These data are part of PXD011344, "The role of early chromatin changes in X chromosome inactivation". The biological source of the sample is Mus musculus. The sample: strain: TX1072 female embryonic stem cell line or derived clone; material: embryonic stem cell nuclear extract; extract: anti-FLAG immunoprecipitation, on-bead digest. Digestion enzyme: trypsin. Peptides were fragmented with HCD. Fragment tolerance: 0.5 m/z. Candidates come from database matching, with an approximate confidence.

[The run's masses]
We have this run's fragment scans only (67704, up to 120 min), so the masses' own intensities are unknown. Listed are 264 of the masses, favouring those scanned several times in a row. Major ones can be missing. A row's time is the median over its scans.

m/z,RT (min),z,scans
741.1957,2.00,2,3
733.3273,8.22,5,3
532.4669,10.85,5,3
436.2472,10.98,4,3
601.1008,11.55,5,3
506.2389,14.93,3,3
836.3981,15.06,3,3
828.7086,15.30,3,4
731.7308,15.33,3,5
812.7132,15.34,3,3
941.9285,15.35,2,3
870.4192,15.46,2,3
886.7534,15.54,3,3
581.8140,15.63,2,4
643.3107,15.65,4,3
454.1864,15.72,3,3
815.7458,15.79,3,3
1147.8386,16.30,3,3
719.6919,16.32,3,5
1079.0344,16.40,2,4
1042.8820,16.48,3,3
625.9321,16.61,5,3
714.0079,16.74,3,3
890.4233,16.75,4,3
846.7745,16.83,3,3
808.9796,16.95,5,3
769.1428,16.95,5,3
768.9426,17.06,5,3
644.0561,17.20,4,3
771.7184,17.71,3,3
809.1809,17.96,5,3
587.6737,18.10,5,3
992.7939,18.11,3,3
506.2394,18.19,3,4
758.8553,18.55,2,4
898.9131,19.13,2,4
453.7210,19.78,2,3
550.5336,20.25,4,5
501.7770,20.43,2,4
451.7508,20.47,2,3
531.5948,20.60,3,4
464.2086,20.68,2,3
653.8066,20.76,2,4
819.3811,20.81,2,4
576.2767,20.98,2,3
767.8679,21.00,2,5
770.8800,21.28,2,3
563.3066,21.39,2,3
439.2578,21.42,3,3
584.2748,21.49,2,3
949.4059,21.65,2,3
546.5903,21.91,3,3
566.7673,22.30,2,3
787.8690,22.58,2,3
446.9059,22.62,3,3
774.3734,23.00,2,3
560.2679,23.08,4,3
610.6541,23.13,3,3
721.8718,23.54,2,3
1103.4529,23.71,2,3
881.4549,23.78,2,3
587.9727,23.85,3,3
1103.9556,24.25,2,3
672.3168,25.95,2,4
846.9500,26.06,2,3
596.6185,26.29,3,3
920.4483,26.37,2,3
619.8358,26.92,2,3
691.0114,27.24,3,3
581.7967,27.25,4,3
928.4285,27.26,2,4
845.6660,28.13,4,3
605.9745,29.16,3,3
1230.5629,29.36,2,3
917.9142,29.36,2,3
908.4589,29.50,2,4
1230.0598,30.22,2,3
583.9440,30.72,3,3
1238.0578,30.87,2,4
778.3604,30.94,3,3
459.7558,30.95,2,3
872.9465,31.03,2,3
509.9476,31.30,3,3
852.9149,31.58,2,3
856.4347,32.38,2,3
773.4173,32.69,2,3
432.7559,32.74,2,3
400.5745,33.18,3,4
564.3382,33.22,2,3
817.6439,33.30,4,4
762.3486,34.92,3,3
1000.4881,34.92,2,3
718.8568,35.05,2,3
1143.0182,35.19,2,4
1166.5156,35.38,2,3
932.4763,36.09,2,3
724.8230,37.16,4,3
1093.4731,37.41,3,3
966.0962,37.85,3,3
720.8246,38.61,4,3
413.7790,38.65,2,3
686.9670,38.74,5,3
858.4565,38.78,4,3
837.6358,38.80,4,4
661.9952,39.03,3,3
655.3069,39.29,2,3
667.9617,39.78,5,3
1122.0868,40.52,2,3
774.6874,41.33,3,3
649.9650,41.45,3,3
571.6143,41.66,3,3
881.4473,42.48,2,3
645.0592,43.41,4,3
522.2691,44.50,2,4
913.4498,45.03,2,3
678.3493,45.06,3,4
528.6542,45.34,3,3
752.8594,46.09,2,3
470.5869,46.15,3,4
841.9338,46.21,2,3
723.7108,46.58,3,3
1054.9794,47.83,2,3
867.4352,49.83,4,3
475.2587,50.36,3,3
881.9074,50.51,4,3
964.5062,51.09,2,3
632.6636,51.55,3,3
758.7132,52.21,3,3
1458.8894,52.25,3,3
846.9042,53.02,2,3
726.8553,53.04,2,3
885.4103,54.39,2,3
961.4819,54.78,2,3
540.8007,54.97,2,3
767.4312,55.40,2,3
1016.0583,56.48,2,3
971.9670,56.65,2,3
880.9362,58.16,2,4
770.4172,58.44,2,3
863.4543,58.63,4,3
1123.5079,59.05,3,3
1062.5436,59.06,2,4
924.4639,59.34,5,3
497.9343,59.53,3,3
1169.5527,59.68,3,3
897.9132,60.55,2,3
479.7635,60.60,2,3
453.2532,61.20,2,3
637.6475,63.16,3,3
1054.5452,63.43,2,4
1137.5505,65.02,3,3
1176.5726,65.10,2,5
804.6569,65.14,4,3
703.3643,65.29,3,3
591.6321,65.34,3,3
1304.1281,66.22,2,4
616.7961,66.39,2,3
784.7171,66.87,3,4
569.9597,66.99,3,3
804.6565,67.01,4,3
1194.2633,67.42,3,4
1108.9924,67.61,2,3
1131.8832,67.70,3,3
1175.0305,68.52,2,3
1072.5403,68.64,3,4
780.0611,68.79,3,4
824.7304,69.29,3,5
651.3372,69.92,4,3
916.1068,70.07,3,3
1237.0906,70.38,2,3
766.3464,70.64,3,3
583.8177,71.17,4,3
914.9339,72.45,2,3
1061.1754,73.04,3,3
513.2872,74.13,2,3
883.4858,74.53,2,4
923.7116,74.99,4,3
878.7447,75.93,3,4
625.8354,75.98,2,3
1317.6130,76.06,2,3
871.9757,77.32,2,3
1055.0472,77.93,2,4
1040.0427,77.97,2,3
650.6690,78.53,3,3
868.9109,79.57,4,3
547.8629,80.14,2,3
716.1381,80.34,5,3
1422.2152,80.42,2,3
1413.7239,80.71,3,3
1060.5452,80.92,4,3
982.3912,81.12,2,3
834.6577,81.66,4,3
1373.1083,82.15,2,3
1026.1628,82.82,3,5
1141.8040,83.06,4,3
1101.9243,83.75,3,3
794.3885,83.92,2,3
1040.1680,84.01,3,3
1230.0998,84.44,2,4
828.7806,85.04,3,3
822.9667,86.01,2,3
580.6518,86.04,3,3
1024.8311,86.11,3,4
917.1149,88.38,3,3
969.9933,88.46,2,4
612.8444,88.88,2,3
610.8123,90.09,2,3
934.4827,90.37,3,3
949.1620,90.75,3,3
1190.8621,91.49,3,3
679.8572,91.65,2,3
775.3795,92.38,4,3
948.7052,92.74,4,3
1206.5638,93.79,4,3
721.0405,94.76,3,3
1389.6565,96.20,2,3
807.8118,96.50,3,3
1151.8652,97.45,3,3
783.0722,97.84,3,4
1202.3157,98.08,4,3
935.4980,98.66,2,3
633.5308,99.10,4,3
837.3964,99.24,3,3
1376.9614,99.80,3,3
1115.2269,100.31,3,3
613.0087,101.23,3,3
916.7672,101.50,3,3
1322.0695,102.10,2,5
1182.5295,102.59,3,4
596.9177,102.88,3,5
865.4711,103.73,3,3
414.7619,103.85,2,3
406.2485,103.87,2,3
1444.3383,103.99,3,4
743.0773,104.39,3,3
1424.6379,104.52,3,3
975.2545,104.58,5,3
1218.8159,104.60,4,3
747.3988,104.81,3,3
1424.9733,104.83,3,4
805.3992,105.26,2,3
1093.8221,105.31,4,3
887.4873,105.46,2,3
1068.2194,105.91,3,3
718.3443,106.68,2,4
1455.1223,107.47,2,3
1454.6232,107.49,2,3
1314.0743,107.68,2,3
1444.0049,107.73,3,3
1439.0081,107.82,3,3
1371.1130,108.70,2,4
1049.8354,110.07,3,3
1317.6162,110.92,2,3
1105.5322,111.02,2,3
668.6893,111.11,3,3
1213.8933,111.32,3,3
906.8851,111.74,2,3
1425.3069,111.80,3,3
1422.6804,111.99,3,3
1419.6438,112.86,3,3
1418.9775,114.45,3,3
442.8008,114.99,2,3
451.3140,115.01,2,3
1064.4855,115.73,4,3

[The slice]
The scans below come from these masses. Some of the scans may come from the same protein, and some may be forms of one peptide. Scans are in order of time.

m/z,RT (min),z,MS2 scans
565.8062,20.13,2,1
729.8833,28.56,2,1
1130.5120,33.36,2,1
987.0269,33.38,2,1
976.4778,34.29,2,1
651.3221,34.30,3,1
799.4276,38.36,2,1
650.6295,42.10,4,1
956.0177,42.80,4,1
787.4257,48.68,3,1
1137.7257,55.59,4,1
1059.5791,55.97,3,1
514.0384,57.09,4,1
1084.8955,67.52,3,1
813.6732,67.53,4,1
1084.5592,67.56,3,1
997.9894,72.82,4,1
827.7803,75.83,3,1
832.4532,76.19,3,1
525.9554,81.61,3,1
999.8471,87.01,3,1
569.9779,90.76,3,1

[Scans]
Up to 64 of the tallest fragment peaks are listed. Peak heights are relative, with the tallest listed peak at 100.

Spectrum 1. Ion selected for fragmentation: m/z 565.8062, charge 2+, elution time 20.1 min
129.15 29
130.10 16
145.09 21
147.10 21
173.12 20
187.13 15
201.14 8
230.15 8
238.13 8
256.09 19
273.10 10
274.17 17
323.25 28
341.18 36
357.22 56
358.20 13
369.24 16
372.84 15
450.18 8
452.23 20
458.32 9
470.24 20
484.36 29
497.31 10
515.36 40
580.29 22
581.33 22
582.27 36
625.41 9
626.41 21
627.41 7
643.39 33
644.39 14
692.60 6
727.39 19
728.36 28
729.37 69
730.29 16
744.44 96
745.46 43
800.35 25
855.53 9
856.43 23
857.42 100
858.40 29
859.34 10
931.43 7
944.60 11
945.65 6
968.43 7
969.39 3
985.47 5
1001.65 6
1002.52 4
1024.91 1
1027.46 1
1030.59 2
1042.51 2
Marked peaks:
y8	857.42
y7	744.44
y3	357.22
y7 M+1	745.46
y5	515.36
y6	643.39
y1-H2O	129.15
y8 M+1	858.40
y1	147.10
b5-H2O	470.24
y7-NH3	727.39
b3-H2O	256.09
b3	274.17
b4-H2O	369.24
y7²⁺	372.84
b2	187.13
y6 M+1	644.39
y3 M+1	358.20
y9	944.60
y5-H2O	497.31
y4	458.32
y6-H2O	625.41
y9 M+1	945.65
y10	1001.65
y10 M+1	1002.52
Match: EGSITQGTPLK (confident, 99%)
From: Nuclear receptor corepressor 2 (Ncor2, Q9WU42)

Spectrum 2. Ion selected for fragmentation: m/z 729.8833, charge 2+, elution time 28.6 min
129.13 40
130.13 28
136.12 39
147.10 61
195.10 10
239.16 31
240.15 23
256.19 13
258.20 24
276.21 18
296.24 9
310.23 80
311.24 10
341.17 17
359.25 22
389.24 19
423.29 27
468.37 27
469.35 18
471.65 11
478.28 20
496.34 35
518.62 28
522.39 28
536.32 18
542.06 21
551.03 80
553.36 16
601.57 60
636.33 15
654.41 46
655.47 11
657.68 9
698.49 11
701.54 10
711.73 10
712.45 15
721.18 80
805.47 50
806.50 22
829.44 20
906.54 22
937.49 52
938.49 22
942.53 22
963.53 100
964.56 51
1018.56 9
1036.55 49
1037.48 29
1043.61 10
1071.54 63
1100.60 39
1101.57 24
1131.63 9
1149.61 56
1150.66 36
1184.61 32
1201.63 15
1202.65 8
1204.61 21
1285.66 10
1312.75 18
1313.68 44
Marked peaks:
y9	963.53
y10²⁺	551.03
precursor-H2O²⁺	721.18
y2	310.23
y1	147.10
y11²⁺	601.57
b12	1149.61
b10	937.49
y9 M+1	964.56
y7	805.47
b11	1036.55
b7	654.41
y1-H2O	129.13
Imm-Y	136.12
y10	1100.60
b12 M+1	1150.66
b5	496.34
b11 M+1	1037.48
y4	522.39
a5	468.37
y3	423.29
b3	258.20
y10 M+1	1101.57
y8	906.54
b10 M+1	938.49
b4	359.25
y7 M+1	806.50
b5-H2O	478.28
b13	1312.75
b6-NH3	536.32
b4-H2O	341.17
b6	553.36
b7-H2O	636.33
y11	1201.63
b7 M+1	655.47
y13²⁺	701.54
b11-H2O	1018.56
b12-H2O	1131.63
y11 M+1	1202.65
Match: GSITHGTPADVLYK (confident, 99%)
From: Nuclear receptor corepressor 2 (Ncor2, Q9WU42)

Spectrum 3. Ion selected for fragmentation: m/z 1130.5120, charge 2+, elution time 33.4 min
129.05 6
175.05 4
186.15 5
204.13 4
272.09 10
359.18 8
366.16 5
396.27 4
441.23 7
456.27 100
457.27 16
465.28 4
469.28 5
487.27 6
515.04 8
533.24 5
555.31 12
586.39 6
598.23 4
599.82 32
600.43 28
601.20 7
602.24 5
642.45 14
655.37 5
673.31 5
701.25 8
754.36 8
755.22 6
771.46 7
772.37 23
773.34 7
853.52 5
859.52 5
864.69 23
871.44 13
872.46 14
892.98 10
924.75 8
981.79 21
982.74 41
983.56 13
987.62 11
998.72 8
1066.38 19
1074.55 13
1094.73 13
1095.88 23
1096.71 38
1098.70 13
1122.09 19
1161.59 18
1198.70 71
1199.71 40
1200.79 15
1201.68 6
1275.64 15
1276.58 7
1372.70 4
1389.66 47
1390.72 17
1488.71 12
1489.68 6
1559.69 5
Marked peaks:
y4	456.27
y13	1389.66
b9	772.37
y17²⁺	864.69
y11	1161.59
y13 M+1	1390.72
y4 M+1	457.27
y12	1275.64
y8	872.46
y6	642.45
b10	871.44
y10	1074.55
y14	1488.71
y5	555.31
y9	987.62
y2	272.09
y18²⁺	892.98
y3	359.18
b8	701.25
b9 M+1	773.34
y7	771.46
y12 M+1	1276.58
a2	129.05
b16	1489.68
a8	673.31
b10-H2O	853.52
b6	533.24
y15	1559.69
y1	175.05
y13-NH3	1372.70
Match: VGECSGPAAVNNSSDTESVPSPR (confident, 99%)
From: Nuclear receptor corepressor 2 (Ncor2, Q9WU42)

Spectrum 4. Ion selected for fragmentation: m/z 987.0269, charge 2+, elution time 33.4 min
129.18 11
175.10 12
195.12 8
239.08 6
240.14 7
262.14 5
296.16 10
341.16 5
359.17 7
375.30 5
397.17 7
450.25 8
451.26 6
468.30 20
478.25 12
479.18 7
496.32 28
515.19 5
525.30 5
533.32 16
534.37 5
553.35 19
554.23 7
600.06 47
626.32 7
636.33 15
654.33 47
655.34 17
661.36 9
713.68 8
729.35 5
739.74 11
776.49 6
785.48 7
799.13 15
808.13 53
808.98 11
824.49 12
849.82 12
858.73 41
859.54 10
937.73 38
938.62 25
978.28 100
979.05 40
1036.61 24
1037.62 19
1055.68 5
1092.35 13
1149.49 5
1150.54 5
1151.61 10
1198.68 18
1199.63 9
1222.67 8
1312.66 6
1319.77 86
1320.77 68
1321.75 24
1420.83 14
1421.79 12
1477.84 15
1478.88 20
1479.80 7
Compared with scan 2, the neutral mass is about 514.29 Da heavier. Recurring here: scan 2's b4, b5, b6, b7, b12 and b13. Moved by the same mass: that scan's y1 to 661.36 (y6 here), y2 to 824.49 (y7 here), y3 to 937.73 (y8 here), y7 to 1319.77 (y12 here), y8 to 1420.83 (y13 here).
Marked peaks:
precursor-H2O²⁺	978.28
y12	1319.77
y12 M+1	1320.77
y15²⁺	808.13
b7	654.33
y16²⁺	858.73
y8	937.73
b5	496.32
y8 M+1	938.62
y9 or b11	1036.61
a5	468.30
b6	553.35
b7 M+1	655.34
y5	533.32
y14	1477.84
b7-H2O	636.33
y15-H2O²⁺	799.13
y13	1420.83
y7	824.49
y1	175.10
b5-H2O	478.25
y13 M+1	1421.79
y14²⁺	739.74
y10	1151.61
y6	661.36
y11	1222.67
b3-H2O	240.14
b6 M+1	554.23
a7	626.32
b4	359.17
b13	1312.66
b4-H2O	341.16
y3	375.30
b12	1149.49
a6	525.30
y5 M+1	534.37
y2	262.14
Match: GSITHGTPADVLYKGTISR (confident, 99%)
From: Nuclear receptor corepressor 2 (Ncor2, Q9WU42)

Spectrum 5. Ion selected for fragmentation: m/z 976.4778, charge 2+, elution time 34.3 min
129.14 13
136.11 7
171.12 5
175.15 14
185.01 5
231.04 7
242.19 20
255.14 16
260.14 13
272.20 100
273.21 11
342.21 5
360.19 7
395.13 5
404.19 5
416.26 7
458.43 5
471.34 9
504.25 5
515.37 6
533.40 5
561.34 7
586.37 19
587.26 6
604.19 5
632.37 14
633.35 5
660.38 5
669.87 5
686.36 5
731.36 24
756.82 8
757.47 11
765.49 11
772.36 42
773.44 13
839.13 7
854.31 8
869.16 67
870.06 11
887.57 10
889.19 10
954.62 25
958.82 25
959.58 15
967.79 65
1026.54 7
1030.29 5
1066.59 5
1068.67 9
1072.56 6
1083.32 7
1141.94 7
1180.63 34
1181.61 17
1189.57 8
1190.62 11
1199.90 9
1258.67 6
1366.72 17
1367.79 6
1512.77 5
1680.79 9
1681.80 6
Marked peaks:
y2	272.20
precursor-H2O²⁺	967.79
y7	772.36
b10	1180.63
b3-H2O	242.19
y5	586.37
b10 M+1	1181.61
b12	1366.72
y2-NH3	255.14
y1	175.15
y7 M+1	773.44
b3	260.14
y13²⁺	765.49
y8	887.57
b15	1680.79
y10-NH3	1189.57
Imm-Y	136.11
y9-NH3	1026.54
y5 M+1	587.26
b12 M+1	1367.79
b15 M+1	1681.80
a4	395.13
y4	458.43
b2-H2O	171.12
b6	633.35
y13-NH3	1512.77
b9²⁺	533.40
y11²⁺	660.38
Match: STAYPLLYRDGEQGEPR (confident, 99%)
From: Nuclear receptor corepressor 2 (Ncor2, Q9WU42)

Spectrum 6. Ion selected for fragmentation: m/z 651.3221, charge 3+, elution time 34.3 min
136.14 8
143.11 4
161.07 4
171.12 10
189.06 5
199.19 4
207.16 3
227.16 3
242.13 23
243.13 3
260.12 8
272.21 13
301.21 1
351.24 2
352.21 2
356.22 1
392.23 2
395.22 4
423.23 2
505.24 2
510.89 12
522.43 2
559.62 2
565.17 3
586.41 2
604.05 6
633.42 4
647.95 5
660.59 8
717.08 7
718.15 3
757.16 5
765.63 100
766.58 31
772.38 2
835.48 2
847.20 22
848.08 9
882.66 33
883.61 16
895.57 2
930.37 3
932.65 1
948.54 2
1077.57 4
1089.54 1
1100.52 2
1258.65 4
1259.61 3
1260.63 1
Same neutral mass as scan 5, at another charge and at about the same time. Shared peaks include that scan's b3, b6, y2, y7, y11²⁺ and y13²⁺.
Marked peaks:
y13²⁺	765.63
y15²⁺	882.66
b3-H2O	242.13
y14²⁺	847.20
y2	272.21
y13³⁺	510.89
b2-H2O	171.12
y11²⁺	660.59
b3	260.12
Imm-Y	136.14
y12²⁺	717.08
y10²⁺	604.05
b2	189.06
a2	161.07
b6	633.42
a4	395.22
y14³⁺	565.17
y7	772.38
b4	423.23
Match: STAYPLLYRDGEQGEPR (confident, 99%)
From: Nuclear receptor corepressor 2 (Ncor2, Q9WU42)

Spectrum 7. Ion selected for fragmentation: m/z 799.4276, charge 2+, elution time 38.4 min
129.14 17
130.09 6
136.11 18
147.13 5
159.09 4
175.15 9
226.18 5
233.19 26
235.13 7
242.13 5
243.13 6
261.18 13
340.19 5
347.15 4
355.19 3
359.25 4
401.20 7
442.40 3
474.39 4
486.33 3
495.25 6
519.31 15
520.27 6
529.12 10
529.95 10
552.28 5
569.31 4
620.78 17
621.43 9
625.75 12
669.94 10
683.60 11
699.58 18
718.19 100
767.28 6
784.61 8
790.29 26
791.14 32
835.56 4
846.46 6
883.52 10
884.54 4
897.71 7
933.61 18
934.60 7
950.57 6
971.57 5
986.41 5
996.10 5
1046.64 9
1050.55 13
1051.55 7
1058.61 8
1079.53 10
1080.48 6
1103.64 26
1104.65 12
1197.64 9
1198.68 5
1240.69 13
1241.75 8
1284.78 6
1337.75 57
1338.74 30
Marked peaks:
y13²⁺	718.19
y12	1337.75
y12 M+1	1338.74
a2	233.19
y10	1103.64
precursor-H2O²⁺	790.29
y8	933.61
y11²⁺ or b11²⁺	620.78
b2	261.18
y11	1240.69
y10 M+1	1104.65
y6	683.60
y1	175.15
y9	1046.64
y11 M+1	1241.75
y8 M+1	934.60
b4	495.25
y7	846.46
b2-H2O	243.13
b5	552.28
b3-H2O	340.19
y5-NH3	569.31
y3	359.25
Match: YPPHGISYPVQIAR (confident, 99%)
From: Nuclear receptor corepressor 2 (Ncor2, Q9WU42)

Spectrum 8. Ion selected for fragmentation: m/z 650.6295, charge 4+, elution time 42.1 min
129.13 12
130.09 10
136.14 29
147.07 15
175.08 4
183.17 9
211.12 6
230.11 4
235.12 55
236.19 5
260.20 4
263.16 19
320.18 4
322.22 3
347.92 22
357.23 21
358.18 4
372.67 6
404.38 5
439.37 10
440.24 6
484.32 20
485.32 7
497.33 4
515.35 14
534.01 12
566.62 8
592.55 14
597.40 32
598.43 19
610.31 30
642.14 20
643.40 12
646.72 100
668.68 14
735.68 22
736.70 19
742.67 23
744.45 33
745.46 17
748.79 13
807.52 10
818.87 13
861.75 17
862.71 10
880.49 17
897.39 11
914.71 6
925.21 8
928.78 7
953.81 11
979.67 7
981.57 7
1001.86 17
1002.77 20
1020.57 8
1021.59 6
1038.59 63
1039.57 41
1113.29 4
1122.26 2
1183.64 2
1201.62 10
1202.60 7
Compared with scan 1, the neutral mass is about 1468.89 Da heavier. Shared peaks include scan 1's y1, y3, y5, y6, y7 and y7²⁺.
Marked peaks:
y7	744.45
b5	597.40
b6²⁺	347.92
b13²⁺	735.68
y3	357.23
b4	484.32
y16²⁺	861.75
y7 M+1	745.46
y1	147.07
y19³⁺	668.68
y5	515.35
b14³⁺	534.01
a1 or y1-H2O	129.13
y6	643.40
y17²⁺	897.39
y18²⁺	953.81
b7	807.52
b10²⁺	566.62
b4 M+1	485.32
b17²⁺	928.78
y7²⁺	372.67
b7²⁺	404.38
y3 M+1	358.18
y5-H2O	497.33
y2	260.20
b21-H2O²⁺	1113.29
y6²⁺	322.22
Match: RTPELPLAPRPLKEGSITQGTPLK (confident, 98%)
From: Nuclear receptor corepressor 2 (Ncor2, Q9WU42)

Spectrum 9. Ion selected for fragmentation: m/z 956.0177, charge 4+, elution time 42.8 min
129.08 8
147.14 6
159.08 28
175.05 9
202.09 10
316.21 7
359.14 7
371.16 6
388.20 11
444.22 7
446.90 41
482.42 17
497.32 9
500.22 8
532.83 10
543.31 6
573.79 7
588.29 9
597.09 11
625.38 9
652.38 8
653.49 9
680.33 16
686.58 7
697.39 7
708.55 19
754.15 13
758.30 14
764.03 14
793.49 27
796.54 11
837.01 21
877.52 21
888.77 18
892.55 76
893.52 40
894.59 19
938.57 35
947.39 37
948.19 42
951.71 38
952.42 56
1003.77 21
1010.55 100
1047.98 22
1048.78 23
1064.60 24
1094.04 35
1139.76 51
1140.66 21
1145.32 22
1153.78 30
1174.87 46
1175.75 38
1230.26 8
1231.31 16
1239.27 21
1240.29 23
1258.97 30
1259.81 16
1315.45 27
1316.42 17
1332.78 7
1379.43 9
Marked peaks:
y28³⁺	1010.55
y8	892.55
y8²⁺	446.90
y8 M+1	893.52
precursor-H2O⁴⁺	951.71
y30³⁺	1094.04
b22²⁺	1153.78
b24²⁺	1258.97
b25²⁺	1315.45
b8	793.49
y10	1064.60
y29³⁺	1047.98
b25³⁺	877.52
y9²⁺	482.42
b7	680.33
b14²⁺	754.15
y11²⁺	597.09
y10²⁺	532.83
b26²⁺	1379.43
y5	625.38
y12²⁺	653.49
y1	175.05
y4	497.32
a7	652.38
a5	444.22
b6	543.31
Match: LSAEAAHLPHLRPLPESQPSSSPLLQTAPGIKGHQR (probable, 90%)
From: Nuclear receptor corepressor 2 (Ncor2, Q9WU42)

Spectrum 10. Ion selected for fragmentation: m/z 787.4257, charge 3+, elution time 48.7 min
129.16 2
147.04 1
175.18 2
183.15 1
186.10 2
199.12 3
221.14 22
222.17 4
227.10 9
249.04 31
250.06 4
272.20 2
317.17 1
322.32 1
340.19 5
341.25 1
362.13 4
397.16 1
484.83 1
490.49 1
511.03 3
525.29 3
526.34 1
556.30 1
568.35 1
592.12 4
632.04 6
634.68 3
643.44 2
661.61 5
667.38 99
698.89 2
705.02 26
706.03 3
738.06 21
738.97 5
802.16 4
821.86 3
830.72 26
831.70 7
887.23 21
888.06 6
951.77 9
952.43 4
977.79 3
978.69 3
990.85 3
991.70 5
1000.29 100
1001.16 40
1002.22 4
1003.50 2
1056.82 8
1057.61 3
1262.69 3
Marked peaks:
y17²⁺	1000.29
y17³⁺	667.38
b2	249.04
y14²⁺	830.72
y18³⁺	705.02
a2	221.14
y12²⁺	738.06
y15²⁺	887.23
y16²⁺	951.77
y18²⁺	1056.82
y10²⁺	632.04
y13²⁺	802.16
b3	362.13
y10	1262.69
y8²⁺	511.03
y5	643.44
Match: TFLPELGKPDIEFTESKRPR (confident, 99%)
From: Nuclear receptor corepressor 2 (Ncor2, Q9WU42)

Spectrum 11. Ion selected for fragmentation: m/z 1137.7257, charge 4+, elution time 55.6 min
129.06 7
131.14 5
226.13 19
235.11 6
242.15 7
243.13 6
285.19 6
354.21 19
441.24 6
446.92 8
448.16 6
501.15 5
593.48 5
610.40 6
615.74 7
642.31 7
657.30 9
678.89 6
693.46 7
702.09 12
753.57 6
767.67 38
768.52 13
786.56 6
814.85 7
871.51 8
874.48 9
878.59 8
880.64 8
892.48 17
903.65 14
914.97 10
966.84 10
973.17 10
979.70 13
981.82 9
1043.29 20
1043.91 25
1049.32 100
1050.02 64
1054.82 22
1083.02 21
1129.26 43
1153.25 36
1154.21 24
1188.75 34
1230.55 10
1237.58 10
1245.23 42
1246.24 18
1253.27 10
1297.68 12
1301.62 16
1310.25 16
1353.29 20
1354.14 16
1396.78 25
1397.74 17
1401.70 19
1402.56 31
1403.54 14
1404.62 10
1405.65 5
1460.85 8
Marked peaks:
y27³⁺	1049.32
b10	1129.26
y21²⁺	1245.23
y19²⁺	1153.25
y20²⁺	1188.75
b13	1402.56
y24²⁺	1396.78
y17²⁺	1043.91
y28³⁺	1083.02
y23²⁺	1353.29
b12	1301.62
b13 M+1	1403.54
y16²⁺	979.70
b13²⁺	702.09
b11	1230.55
b33³⁺	1237.58
y25²⁺	1460.85
b16²⁺	878.59
b8	871.51
y1-H2O	129.06
b11²⁺	615.74
b2	235.11
Match: SM[+15.9949]ANEANHEETATPQQSSELASMEMNESSRWTEEEMETAK as its M+1 isotope (likely, 65%); alternatively SM[+15.9949]ANEANHEETATPQ[+0.9840]QSSELASMEMNESSRWTEEEMETAK (unlikely, 15%); alternatively SM[+15.9949]ANEANHEETATPQQ[+0.9840]SSELASMEMNESSRWTEEEMETAK (unlikely, 5%)
From: Nuclear receptor corepressor 2 (Ncor2, Q9WU42)

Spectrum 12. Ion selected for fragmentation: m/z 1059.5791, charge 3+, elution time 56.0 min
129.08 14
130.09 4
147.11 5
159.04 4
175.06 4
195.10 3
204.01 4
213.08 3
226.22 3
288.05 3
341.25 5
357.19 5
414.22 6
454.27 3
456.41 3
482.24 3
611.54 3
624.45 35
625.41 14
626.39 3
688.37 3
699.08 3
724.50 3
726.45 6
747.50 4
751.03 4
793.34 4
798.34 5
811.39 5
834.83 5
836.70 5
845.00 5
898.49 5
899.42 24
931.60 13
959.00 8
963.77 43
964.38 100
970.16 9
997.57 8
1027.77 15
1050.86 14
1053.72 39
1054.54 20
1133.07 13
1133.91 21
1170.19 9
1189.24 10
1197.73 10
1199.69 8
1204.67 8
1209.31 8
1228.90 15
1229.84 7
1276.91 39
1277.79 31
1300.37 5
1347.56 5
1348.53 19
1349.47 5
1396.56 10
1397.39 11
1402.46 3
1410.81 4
Marked peaks:
y26³⁺	963.77
b23²⁺	1276.91
y6	624.45
y6 M+1	625.41
y1-H2O	129.08
y9-H2O or y25³⁺	931.60
y25²⁺	1396.56
y27³⁺	997.57
y4	414.22
y1	147.11
a2	159.04
y13²⁺	747.50
b3	288.05
b5	482.24
a5	454.27
Match: EGTPPPPPPPRDLTETYKPRPLDPLGPLK as its M+1 isotope (probable, 90%)
From: Nuclear receptor corepressor 2 (Ncor2, Q9WU42)

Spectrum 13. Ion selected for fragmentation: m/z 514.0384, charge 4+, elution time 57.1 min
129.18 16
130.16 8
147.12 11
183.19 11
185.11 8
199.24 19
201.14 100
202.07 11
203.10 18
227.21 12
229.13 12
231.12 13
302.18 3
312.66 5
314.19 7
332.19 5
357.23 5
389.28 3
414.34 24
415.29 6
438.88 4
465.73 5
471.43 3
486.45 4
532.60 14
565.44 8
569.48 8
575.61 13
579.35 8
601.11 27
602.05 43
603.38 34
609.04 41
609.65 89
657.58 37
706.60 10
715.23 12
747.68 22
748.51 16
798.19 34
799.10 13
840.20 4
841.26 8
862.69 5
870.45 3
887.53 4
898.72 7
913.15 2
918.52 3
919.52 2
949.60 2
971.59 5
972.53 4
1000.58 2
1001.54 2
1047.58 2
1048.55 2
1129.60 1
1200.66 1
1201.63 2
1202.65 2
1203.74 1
Marked peaks:
a2	201.14
y11²⁺	602.05
y16³⁺	609.04
b11²⁺ or y12-NH3²⁺	657.58
y14²⁺	798.19
y4	414.34
y13²⁺	747.68
y1-H2O	129.18
y14³⁺	532.60
y15³⁺	575.61
b2	229.13
b12²⁺	715.23
y1	147.12
b12-H2O²⁺	706.60
y4 M+1	415.29
y6²⁺	312.66
y3	357.23
y15²⁺	862.69
a3	302.18
y11	1202.65
y9	949.60
b10	1201.63
y11 M+1	1203.74
Match: DLTETYKPRPLDPLGPLK (confident, 99%)
From: Nuclear receptor corepressor 2 (Ncor2, Q9WU42)

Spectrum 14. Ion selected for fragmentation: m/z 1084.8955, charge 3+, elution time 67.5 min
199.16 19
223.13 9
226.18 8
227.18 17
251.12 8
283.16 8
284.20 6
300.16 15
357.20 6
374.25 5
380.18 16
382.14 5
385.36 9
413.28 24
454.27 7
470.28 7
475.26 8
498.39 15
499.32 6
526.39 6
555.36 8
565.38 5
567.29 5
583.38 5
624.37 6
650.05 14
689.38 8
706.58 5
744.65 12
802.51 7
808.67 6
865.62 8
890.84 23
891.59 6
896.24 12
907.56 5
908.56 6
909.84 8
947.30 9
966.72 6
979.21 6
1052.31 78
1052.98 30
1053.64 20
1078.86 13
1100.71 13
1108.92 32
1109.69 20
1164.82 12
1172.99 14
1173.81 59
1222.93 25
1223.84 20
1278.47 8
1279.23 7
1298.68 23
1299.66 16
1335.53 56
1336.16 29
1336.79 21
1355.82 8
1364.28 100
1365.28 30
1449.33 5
Marked peaks:
y23²⁺	1364.28
y17²⁺	1052.31
y19²⁺	1173.81
y22²⁺	1335.53
y18²⁺	1108.92
y20²⁺	1222.93
b4	413.28
y22³⁺	890.84
a2	199.16
b2	227.18
a5	498.39
precursor-H2O³⁺	1078.86
y15²⁺	947.30
y23³⁺	909.84
a6	555.36
y3-NH3	357.20
b5	526.39
b9	907.56
y25²⁺	1449.33
b6	583.38
b6-H2O	565.38
y3	374.25
Match: ILEGLGPQVELPLYNQPSDTRQ[+0.9840]YHENIK (unlikely, 25%); alternatively ILEGLGPQVELPLYNQPSDTRQYHENIK as its M+1 isotope (unlikely, 20%); alternatively ILEGLGPQVELPLYN[+0.9840]QPSDTRQYHENIK (unlikely, 15%); alternatively ILEGLGPQVELPLYNQ[+0.9840]PSDTRQYHENIK (unlikely, 15%)
From: Nuclear receptor corepressor 2 (Ncor2, Q9WU42), if the peptide is right

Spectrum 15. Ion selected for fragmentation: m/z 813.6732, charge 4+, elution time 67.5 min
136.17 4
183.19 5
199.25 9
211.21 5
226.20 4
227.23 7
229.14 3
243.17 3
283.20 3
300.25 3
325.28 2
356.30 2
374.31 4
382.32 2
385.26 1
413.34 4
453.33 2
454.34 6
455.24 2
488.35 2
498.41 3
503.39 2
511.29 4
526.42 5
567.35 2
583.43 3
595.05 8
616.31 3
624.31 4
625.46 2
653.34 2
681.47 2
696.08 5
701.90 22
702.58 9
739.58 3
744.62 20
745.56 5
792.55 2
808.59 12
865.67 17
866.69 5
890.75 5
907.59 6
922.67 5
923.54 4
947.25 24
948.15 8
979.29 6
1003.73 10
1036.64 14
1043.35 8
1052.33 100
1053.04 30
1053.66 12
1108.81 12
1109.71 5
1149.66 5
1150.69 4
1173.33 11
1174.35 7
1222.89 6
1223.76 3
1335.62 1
Marked peaks:
y17²⁺	1052.33
y15²⁺	947.25
y17³⁺	701.90
y12²⁺	744.62
y14²⁺	865.67
b10	1036.64
y18²⁺	1108.81
b8	808.59
y19²⁺	1173.33
y16²⁺	1003.73
a2	199.25
y9²⁺	595.05
b2	227.23
y20²⁺	1222.89
b9	907.59
b11	1149.66
b17-H2O²⁺	922.67
b5	526.42
Imm-Y	136.17
b4	413.34
y3	374.31
b11 M+1	1150.69
b6	583.43
a5	498.41
y4	503.39
Match: ILEGLGPQVELPLYNQPSDTRQYHENIK (confident, 99%)
From: Nuclear receptor corepressor 2 (Ncor2, Q9WU42)

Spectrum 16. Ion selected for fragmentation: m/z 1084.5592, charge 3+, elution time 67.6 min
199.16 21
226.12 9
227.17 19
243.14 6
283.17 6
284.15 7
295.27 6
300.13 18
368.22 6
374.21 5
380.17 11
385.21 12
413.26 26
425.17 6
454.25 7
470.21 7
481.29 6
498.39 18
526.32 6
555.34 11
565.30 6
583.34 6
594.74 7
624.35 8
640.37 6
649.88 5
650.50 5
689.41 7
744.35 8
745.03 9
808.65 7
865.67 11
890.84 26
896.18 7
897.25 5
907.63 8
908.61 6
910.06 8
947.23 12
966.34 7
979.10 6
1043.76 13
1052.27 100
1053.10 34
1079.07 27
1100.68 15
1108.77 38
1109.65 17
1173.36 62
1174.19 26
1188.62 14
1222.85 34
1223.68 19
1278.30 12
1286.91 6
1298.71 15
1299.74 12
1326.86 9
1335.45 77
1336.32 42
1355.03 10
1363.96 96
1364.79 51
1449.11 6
Same neutral mass as scan 15, at another charge and at about the same time. Recurring here: scan 15's y3, y9²⁺, y12²⁺, y14²⁺, y17²⁺, y18²⁺, y19²⁺ and y20²⁺.
Marked peaks:
y17²⁺	1052.27
y23²⁺	1363.96
y22²⁺	1335.45
y19²⁺	1173.36
y18²⁺	1108.77
y20²⁺	1222.85
y22³⁺	890.84
b4	413.26
a2	199.16
b2	227.17
a5	498.39
y9	1188.62
a4	385.21
y15²⁺ or y24³⁺	947.23
a6	555.34
y14²⁺	865.67
y23-H2O²⁺ or y23-NH3²⁺	1355.03
y12²⁺	744.35
b9	907.63
y9²⁺	594.74
y25²⁺	1449.11
y21²⁺	1286.91
y5	640.37
b5	526.32
b6	583.34
b6-H2O	565.30
y3	374.21
Match: ILEGLGPQVELPLYNQPSDTRQYHENIK (confident, 99%)
From: Nuclear receptor corepressor 2 (Ncor2, Q9WU42)

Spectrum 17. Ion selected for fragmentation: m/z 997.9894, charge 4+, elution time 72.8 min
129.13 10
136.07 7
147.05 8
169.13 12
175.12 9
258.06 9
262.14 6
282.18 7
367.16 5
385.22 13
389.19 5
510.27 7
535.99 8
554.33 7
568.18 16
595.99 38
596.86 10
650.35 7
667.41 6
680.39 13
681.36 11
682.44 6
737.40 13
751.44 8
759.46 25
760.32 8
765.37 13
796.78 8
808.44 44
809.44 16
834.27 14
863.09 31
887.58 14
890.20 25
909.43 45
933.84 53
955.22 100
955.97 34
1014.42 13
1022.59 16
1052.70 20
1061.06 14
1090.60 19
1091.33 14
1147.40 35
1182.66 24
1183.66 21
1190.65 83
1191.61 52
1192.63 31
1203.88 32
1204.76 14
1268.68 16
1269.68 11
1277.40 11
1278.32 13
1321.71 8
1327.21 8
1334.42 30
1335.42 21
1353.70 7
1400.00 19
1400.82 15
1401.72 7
Marked peaks:
b16²⁺	955.22
y12	1190.65
b24³⁺	933.84
y12 M+1	1191.61
y9	909.43
y8	808.44
y12²⁺	595.99
b20²⁺	1147.40
b21²⁺	1203.88
b23²⁺	1334.42
b23³⁺	890.20
b24²⁺	1400.00
b9-NH3	1090.60
y8 M+1	809.44
y10	1022.59
b28³⁺	1061.06
y6	680.39
b20³⁺	765.37
b22²⁺	1277.40
y1	175.12
y7	751.44
y13	1321.71
y4	510.27
b9²⁺	554.33
Imm-Y	136.07
b11²⁺	667.41
Match: KLNTHNRNEPEYNIGQPGTEIFNMPAITGAGLMTCR as its M+1 isotope (likely, 70%); alternatively KLNTHNRNEPEYN[+0.9840]IGQPGTEIFNMPAITGAGLMTCR (unlikely, 10%)
A deamidated peptide is hard to tell from a heavier isotope of the unmodified one.
From: Nuclear receptor corepressor 2 (Ncor2, Q9WU42)

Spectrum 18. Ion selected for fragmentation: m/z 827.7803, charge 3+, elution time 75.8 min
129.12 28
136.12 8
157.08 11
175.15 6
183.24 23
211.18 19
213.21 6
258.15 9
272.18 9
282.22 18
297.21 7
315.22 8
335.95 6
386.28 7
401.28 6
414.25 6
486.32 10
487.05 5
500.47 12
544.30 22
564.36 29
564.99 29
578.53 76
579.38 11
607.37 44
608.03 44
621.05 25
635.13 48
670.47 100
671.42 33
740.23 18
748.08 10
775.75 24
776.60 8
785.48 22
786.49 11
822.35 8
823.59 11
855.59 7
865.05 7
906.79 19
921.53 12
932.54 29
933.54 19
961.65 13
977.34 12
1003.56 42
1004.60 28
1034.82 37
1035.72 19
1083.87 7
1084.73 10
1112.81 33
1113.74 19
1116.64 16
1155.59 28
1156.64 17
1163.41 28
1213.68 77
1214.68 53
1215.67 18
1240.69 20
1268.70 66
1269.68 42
Marked peaks:
y6	670.47
y11	1213.68
b11²⁺	578.53
b12	1268.70
y11 M+1	1214.68
b12²⁺	635.13
y11²⁺	607.37
b12 M+1	1269.68
y9	1003.56
y18²⁺	1034.82
y6 M+1	671.42
y20²⁺	1112.81
y8	932.54
a2	129.12
y9 M+1	1004.60
b11	1155.59
y21²⁺	1163.41
b15²⁺ or y21³⁺	775.75
y7	785.48
y8 M+1	933.54
b17²⁺	906.79
b14²⁺	740.23
b11 M+1	1156.64
y10	1116.64
b9	961.65
y17²⁺	977.34
y7 M+1	786.49
b2	157.08
b3	258.15
y2	272.18
Imm-Y	136.12
b4	315.22
a5	386.28
b4-H2O	297.21
y6²⁺	335.95
y1	175.15
b5	414.25
Match: GVTGVDLYRGHIPLAFDPTSIPR (confident, 99%)
From: Nuclear receptor corepressor 2 (Ncor2, Q9WU42)

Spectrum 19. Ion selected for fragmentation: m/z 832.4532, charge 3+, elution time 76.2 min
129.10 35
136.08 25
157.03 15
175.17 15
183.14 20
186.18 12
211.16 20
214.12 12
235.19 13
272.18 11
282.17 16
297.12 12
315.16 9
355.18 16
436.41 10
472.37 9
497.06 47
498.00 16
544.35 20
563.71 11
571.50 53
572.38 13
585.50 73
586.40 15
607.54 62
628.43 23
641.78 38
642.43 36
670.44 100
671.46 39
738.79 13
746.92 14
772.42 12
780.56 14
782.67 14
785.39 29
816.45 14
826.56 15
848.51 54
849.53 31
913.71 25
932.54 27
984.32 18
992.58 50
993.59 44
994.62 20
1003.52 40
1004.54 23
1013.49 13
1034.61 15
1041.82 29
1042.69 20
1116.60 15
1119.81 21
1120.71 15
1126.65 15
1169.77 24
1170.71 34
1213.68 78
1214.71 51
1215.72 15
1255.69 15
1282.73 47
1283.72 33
Compared with scan 18, this peptide measures about 14.02 Da heavier. The peaks in common include that scan's y2, y6, y7, y8, y9, y10, y11 and y11²⁺. Moved by the same mass, divided by the ion's charge: that scan's b11 to 1169.77, b11²⁺ to 585.50, b12 to 1282.73, b17²⁺ to 913.71, y17²⁺ to 984.32.
Marked peaks:
y6	670.44
y11	1213.68
b11²⁺	585.50
y11²⁺	607.54
y11 M+1	1214.71
b12	1282.73
y9	1003.52
y6 M+1	671.46
b12²⁺ or b18³⁺	641.78
b7	642.43
a2	129.10
b12 M+1	1283.72
y18²⁺	1041.82
y7	785.39
y8	932.54
Imm-Y	136.08
b17²⁺	913.71
b11	1169.77
y9 M+1	1004.54
y20²⁺	1119.81
y17²⁺	984.32
precursor-H2O³⁺	826.56
y10	1116.60
y1	175.17
y21³⁺	780.56
b14²⁺ or y20³⁺	746.92
b15²⁺	782.67
b4-H2O	297.12
y2	272.18
y4	472.37
b4	315.16
Match: GVTGVDLYR[+14.0157]GHIPLAFDPTSIPR (confident, 99%)
From: Nuclear receptor corepressor 2 (Ncor2, Q9WU42)

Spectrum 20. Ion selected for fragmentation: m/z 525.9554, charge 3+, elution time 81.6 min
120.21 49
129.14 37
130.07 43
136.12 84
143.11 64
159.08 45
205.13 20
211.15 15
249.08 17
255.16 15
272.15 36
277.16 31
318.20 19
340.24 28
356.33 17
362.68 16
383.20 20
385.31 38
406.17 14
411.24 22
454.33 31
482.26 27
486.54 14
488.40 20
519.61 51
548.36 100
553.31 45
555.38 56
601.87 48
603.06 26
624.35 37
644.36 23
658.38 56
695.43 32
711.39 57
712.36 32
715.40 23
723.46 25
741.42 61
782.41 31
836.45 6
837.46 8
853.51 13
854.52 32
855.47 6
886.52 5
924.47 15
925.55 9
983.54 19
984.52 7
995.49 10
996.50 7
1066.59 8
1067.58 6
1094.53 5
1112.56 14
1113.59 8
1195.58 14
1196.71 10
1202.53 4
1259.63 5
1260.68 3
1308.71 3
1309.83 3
Marked peaks:
y4	548.36
Imm-Y	136.12
a2	143.11
y5	711.39
y3	385.31
y2	272.15
y5 M+1	712.36
y6	782.41
a5	482.26
b8	723.46
y5²⁺	356.33
b8²⁺	362.68
y8	924.47
y2-NH3	255.16
y11	1195.58
y7	853.51
y9	995.49
y11 M+1	1196.71
y8 M+1	925.55
y10	1066.59
y9 M+1	996.50
y10 M+1	1067.58
y7-NH3	836.45
y12	1308.71
Match: GIPLEAAAAAYYLPR (confident, 99%)
From: Nuclear receptor corepressor 2 (Ncor2, Q9WU42)

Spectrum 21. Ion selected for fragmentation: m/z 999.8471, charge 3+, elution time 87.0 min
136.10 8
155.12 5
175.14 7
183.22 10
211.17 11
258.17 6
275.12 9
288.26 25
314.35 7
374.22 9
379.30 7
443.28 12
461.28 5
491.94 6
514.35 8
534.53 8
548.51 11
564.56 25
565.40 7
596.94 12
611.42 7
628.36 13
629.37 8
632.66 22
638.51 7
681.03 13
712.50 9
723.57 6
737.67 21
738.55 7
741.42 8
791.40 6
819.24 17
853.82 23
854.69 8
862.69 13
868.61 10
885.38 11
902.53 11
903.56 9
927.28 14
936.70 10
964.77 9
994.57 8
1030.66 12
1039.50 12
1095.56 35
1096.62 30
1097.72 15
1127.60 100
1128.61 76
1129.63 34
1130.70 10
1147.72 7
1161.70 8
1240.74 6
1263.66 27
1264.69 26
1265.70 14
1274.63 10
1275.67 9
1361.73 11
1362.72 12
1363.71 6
Marked peaks:
y11	1127.60
y11 M+1	1128.61
b10	1095.56
b10 M+1	1096.62
b12	1263.66
b12 M+1	1264.69
y2	288.26
y11²⁺	564.56
b12²⁺	632.66
b14²⁺	737.67
b15²⁺ or y15²⁺	819.24
b13²⁺	681.03
b16²⁺	862.69
b5	628.36
y10	1030.66
b20-H2O²⁺	1039.50
b11²⁺	596.94
b8²⁺	443.28
y13	1361.73
b8	885.38
y8	902.53
b10²⁺	548.51
y12	1274.63
y12 M+1	1275.67
b2	275.12
y6	712.50
b6	741.42
Imm-Y	136.10
y1	175.14
b5-NH3	611.42
y24-H2O²⁺	1240.74
Match: HHPQQLSGPLPAPLYSFPGASCPVLDLR (confident, 99%)
From: Nuclear receptor corepressor 2 (Ncor2, Q9WU42)

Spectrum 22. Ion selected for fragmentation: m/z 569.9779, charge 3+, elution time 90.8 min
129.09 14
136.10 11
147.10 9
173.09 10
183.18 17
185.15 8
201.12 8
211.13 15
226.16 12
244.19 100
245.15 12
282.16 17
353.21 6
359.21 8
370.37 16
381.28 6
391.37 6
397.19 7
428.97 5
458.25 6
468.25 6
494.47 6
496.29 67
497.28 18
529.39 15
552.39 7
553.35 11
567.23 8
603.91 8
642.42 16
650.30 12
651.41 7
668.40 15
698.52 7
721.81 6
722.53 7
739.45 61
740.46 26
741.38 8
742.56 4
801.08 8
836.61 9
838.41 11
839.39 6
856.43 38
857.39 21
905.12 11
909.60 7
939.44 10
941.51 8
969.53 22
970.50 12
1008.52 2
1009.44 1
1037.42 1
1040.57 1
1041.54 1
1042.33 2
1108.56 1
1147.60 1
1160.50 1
Marked peaks:
y2	244.19
y7	739.45
b9	856.43
y7 M+1	740.46
b10	969.53
b9 M+1	857.39
b3-H2O	282.16
y7²⁺	370.37
y6	642.42
y5	529.39
b7	668.40
y1-H2O	129.09
y2-H2O	226.16
b7-H2O	650.30
b10 M+1	970.50
b9-H2O	838.41
y1	147.10
b6	567.23
y3	359.21
y7-NH3	722.53
y9	909.60
b9-H2O M+1	839.39
y4	458.25
b8-H2O²⁺	391.37
b9²⁺	428.97
y10	1040.57
Match: APMGPLTMGLPLAVDPK (confident, 99%)
From: Nuclear receptor corepressor 2 (Ncor2, Q9WU42)

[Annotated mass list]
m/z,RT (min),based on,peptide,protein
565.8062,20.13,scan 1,EGSITQGTPLK,Ncor2
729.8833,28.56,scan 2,GSITHGTPADVLYK,Ncor2
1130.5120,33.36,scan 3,VGECSGPAAVNNSSDTESVPSPR,Ncor2
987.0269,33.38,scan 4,GSITHGTPADVLYKGTISR,Ncor2
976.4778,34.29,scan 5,STAYPLLYRDGEQGEPR,Ncor2
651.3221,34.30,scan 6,STAYPLLYRDGEQGEPR,Ncor2
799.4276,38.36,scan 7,YPPHGISYPVQIAR,Ncor2
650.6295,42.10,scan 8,RTPELPLAPRPLKEGSITQGTPLK,Ncor2
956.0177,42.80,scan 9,LSAEAAHLPHLRPLPESQPSSSPLLQTAPGIKGHQR,Ncor2
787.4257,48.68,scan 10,TFLPELGKPDIEFTESKRPR,Ncor2
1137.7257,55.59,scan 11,SM[+15.9949]ANEANHEETATPQQSSELASMEMNESSRWTEEEMETAK as its M+1 isotope (modification uncertain),Ncor2
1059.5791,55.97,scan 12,EGTPPPPPPPRDLTETYKPRPLDPLGPLK as its M+1 isotope,Ncor2
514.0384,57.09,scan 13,DLTETYKPRPLDPLGPLK,Ncor2
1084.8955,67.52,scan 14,ILEGLGPQVELPLYNQPSDTRQ[+0.9840]YHENIK (only a guess),"Ncor2, if the peptide is right"
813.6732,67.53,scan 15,ILEGLGPQVELPLYNQPSDTRQYHENIK,Ncor2
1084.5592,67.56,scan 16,ILEGLGPQVELPLYNQPSDTRQYHENIK,Ncor2
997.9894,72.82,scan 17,KLNTHNRNEPEYNIGQPGTEIFNMPAITGAGLMTCR as its M+1 isotope (uncertain),Ncor2
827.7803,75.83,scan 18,GVTGVDLYRGHIPLAFDPTSIPR,Ncor2
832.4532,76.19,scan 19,GVTGVDLYR[+14.0157]GHIPLAFDPTSIPR,Ncor2
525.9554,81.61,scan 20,GIPLEAAAAAYYLPR,Ncor2
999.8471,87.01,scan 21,HHPQQLSGPLPAPLYSFPGASCPVLDLR,Ncor2
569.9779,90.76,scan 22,APMGPLTMGLPLAVDPK,Ncor2

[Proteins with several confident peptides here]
- Scans 1, 2, 3, 4, 5, 6, 7, 8, 9, 10, 11, 12, 13, 15, 16, 17, 18, 19, 20, 21 and 22: 18 peptides of Nuclear receptor corepressor 2 (Ncor2, Q9WU42). These scans cover residues 19-32, 90-109, 244-271, 581-620, 730-752, 1149-1165, 1196-1214, 1348-1376, 1405-1428, 1587-1624, 2051-2086, 2105-2132, 2194-2210 and 2247-2282 of its 2472 residues. Scan 14 may belong here too.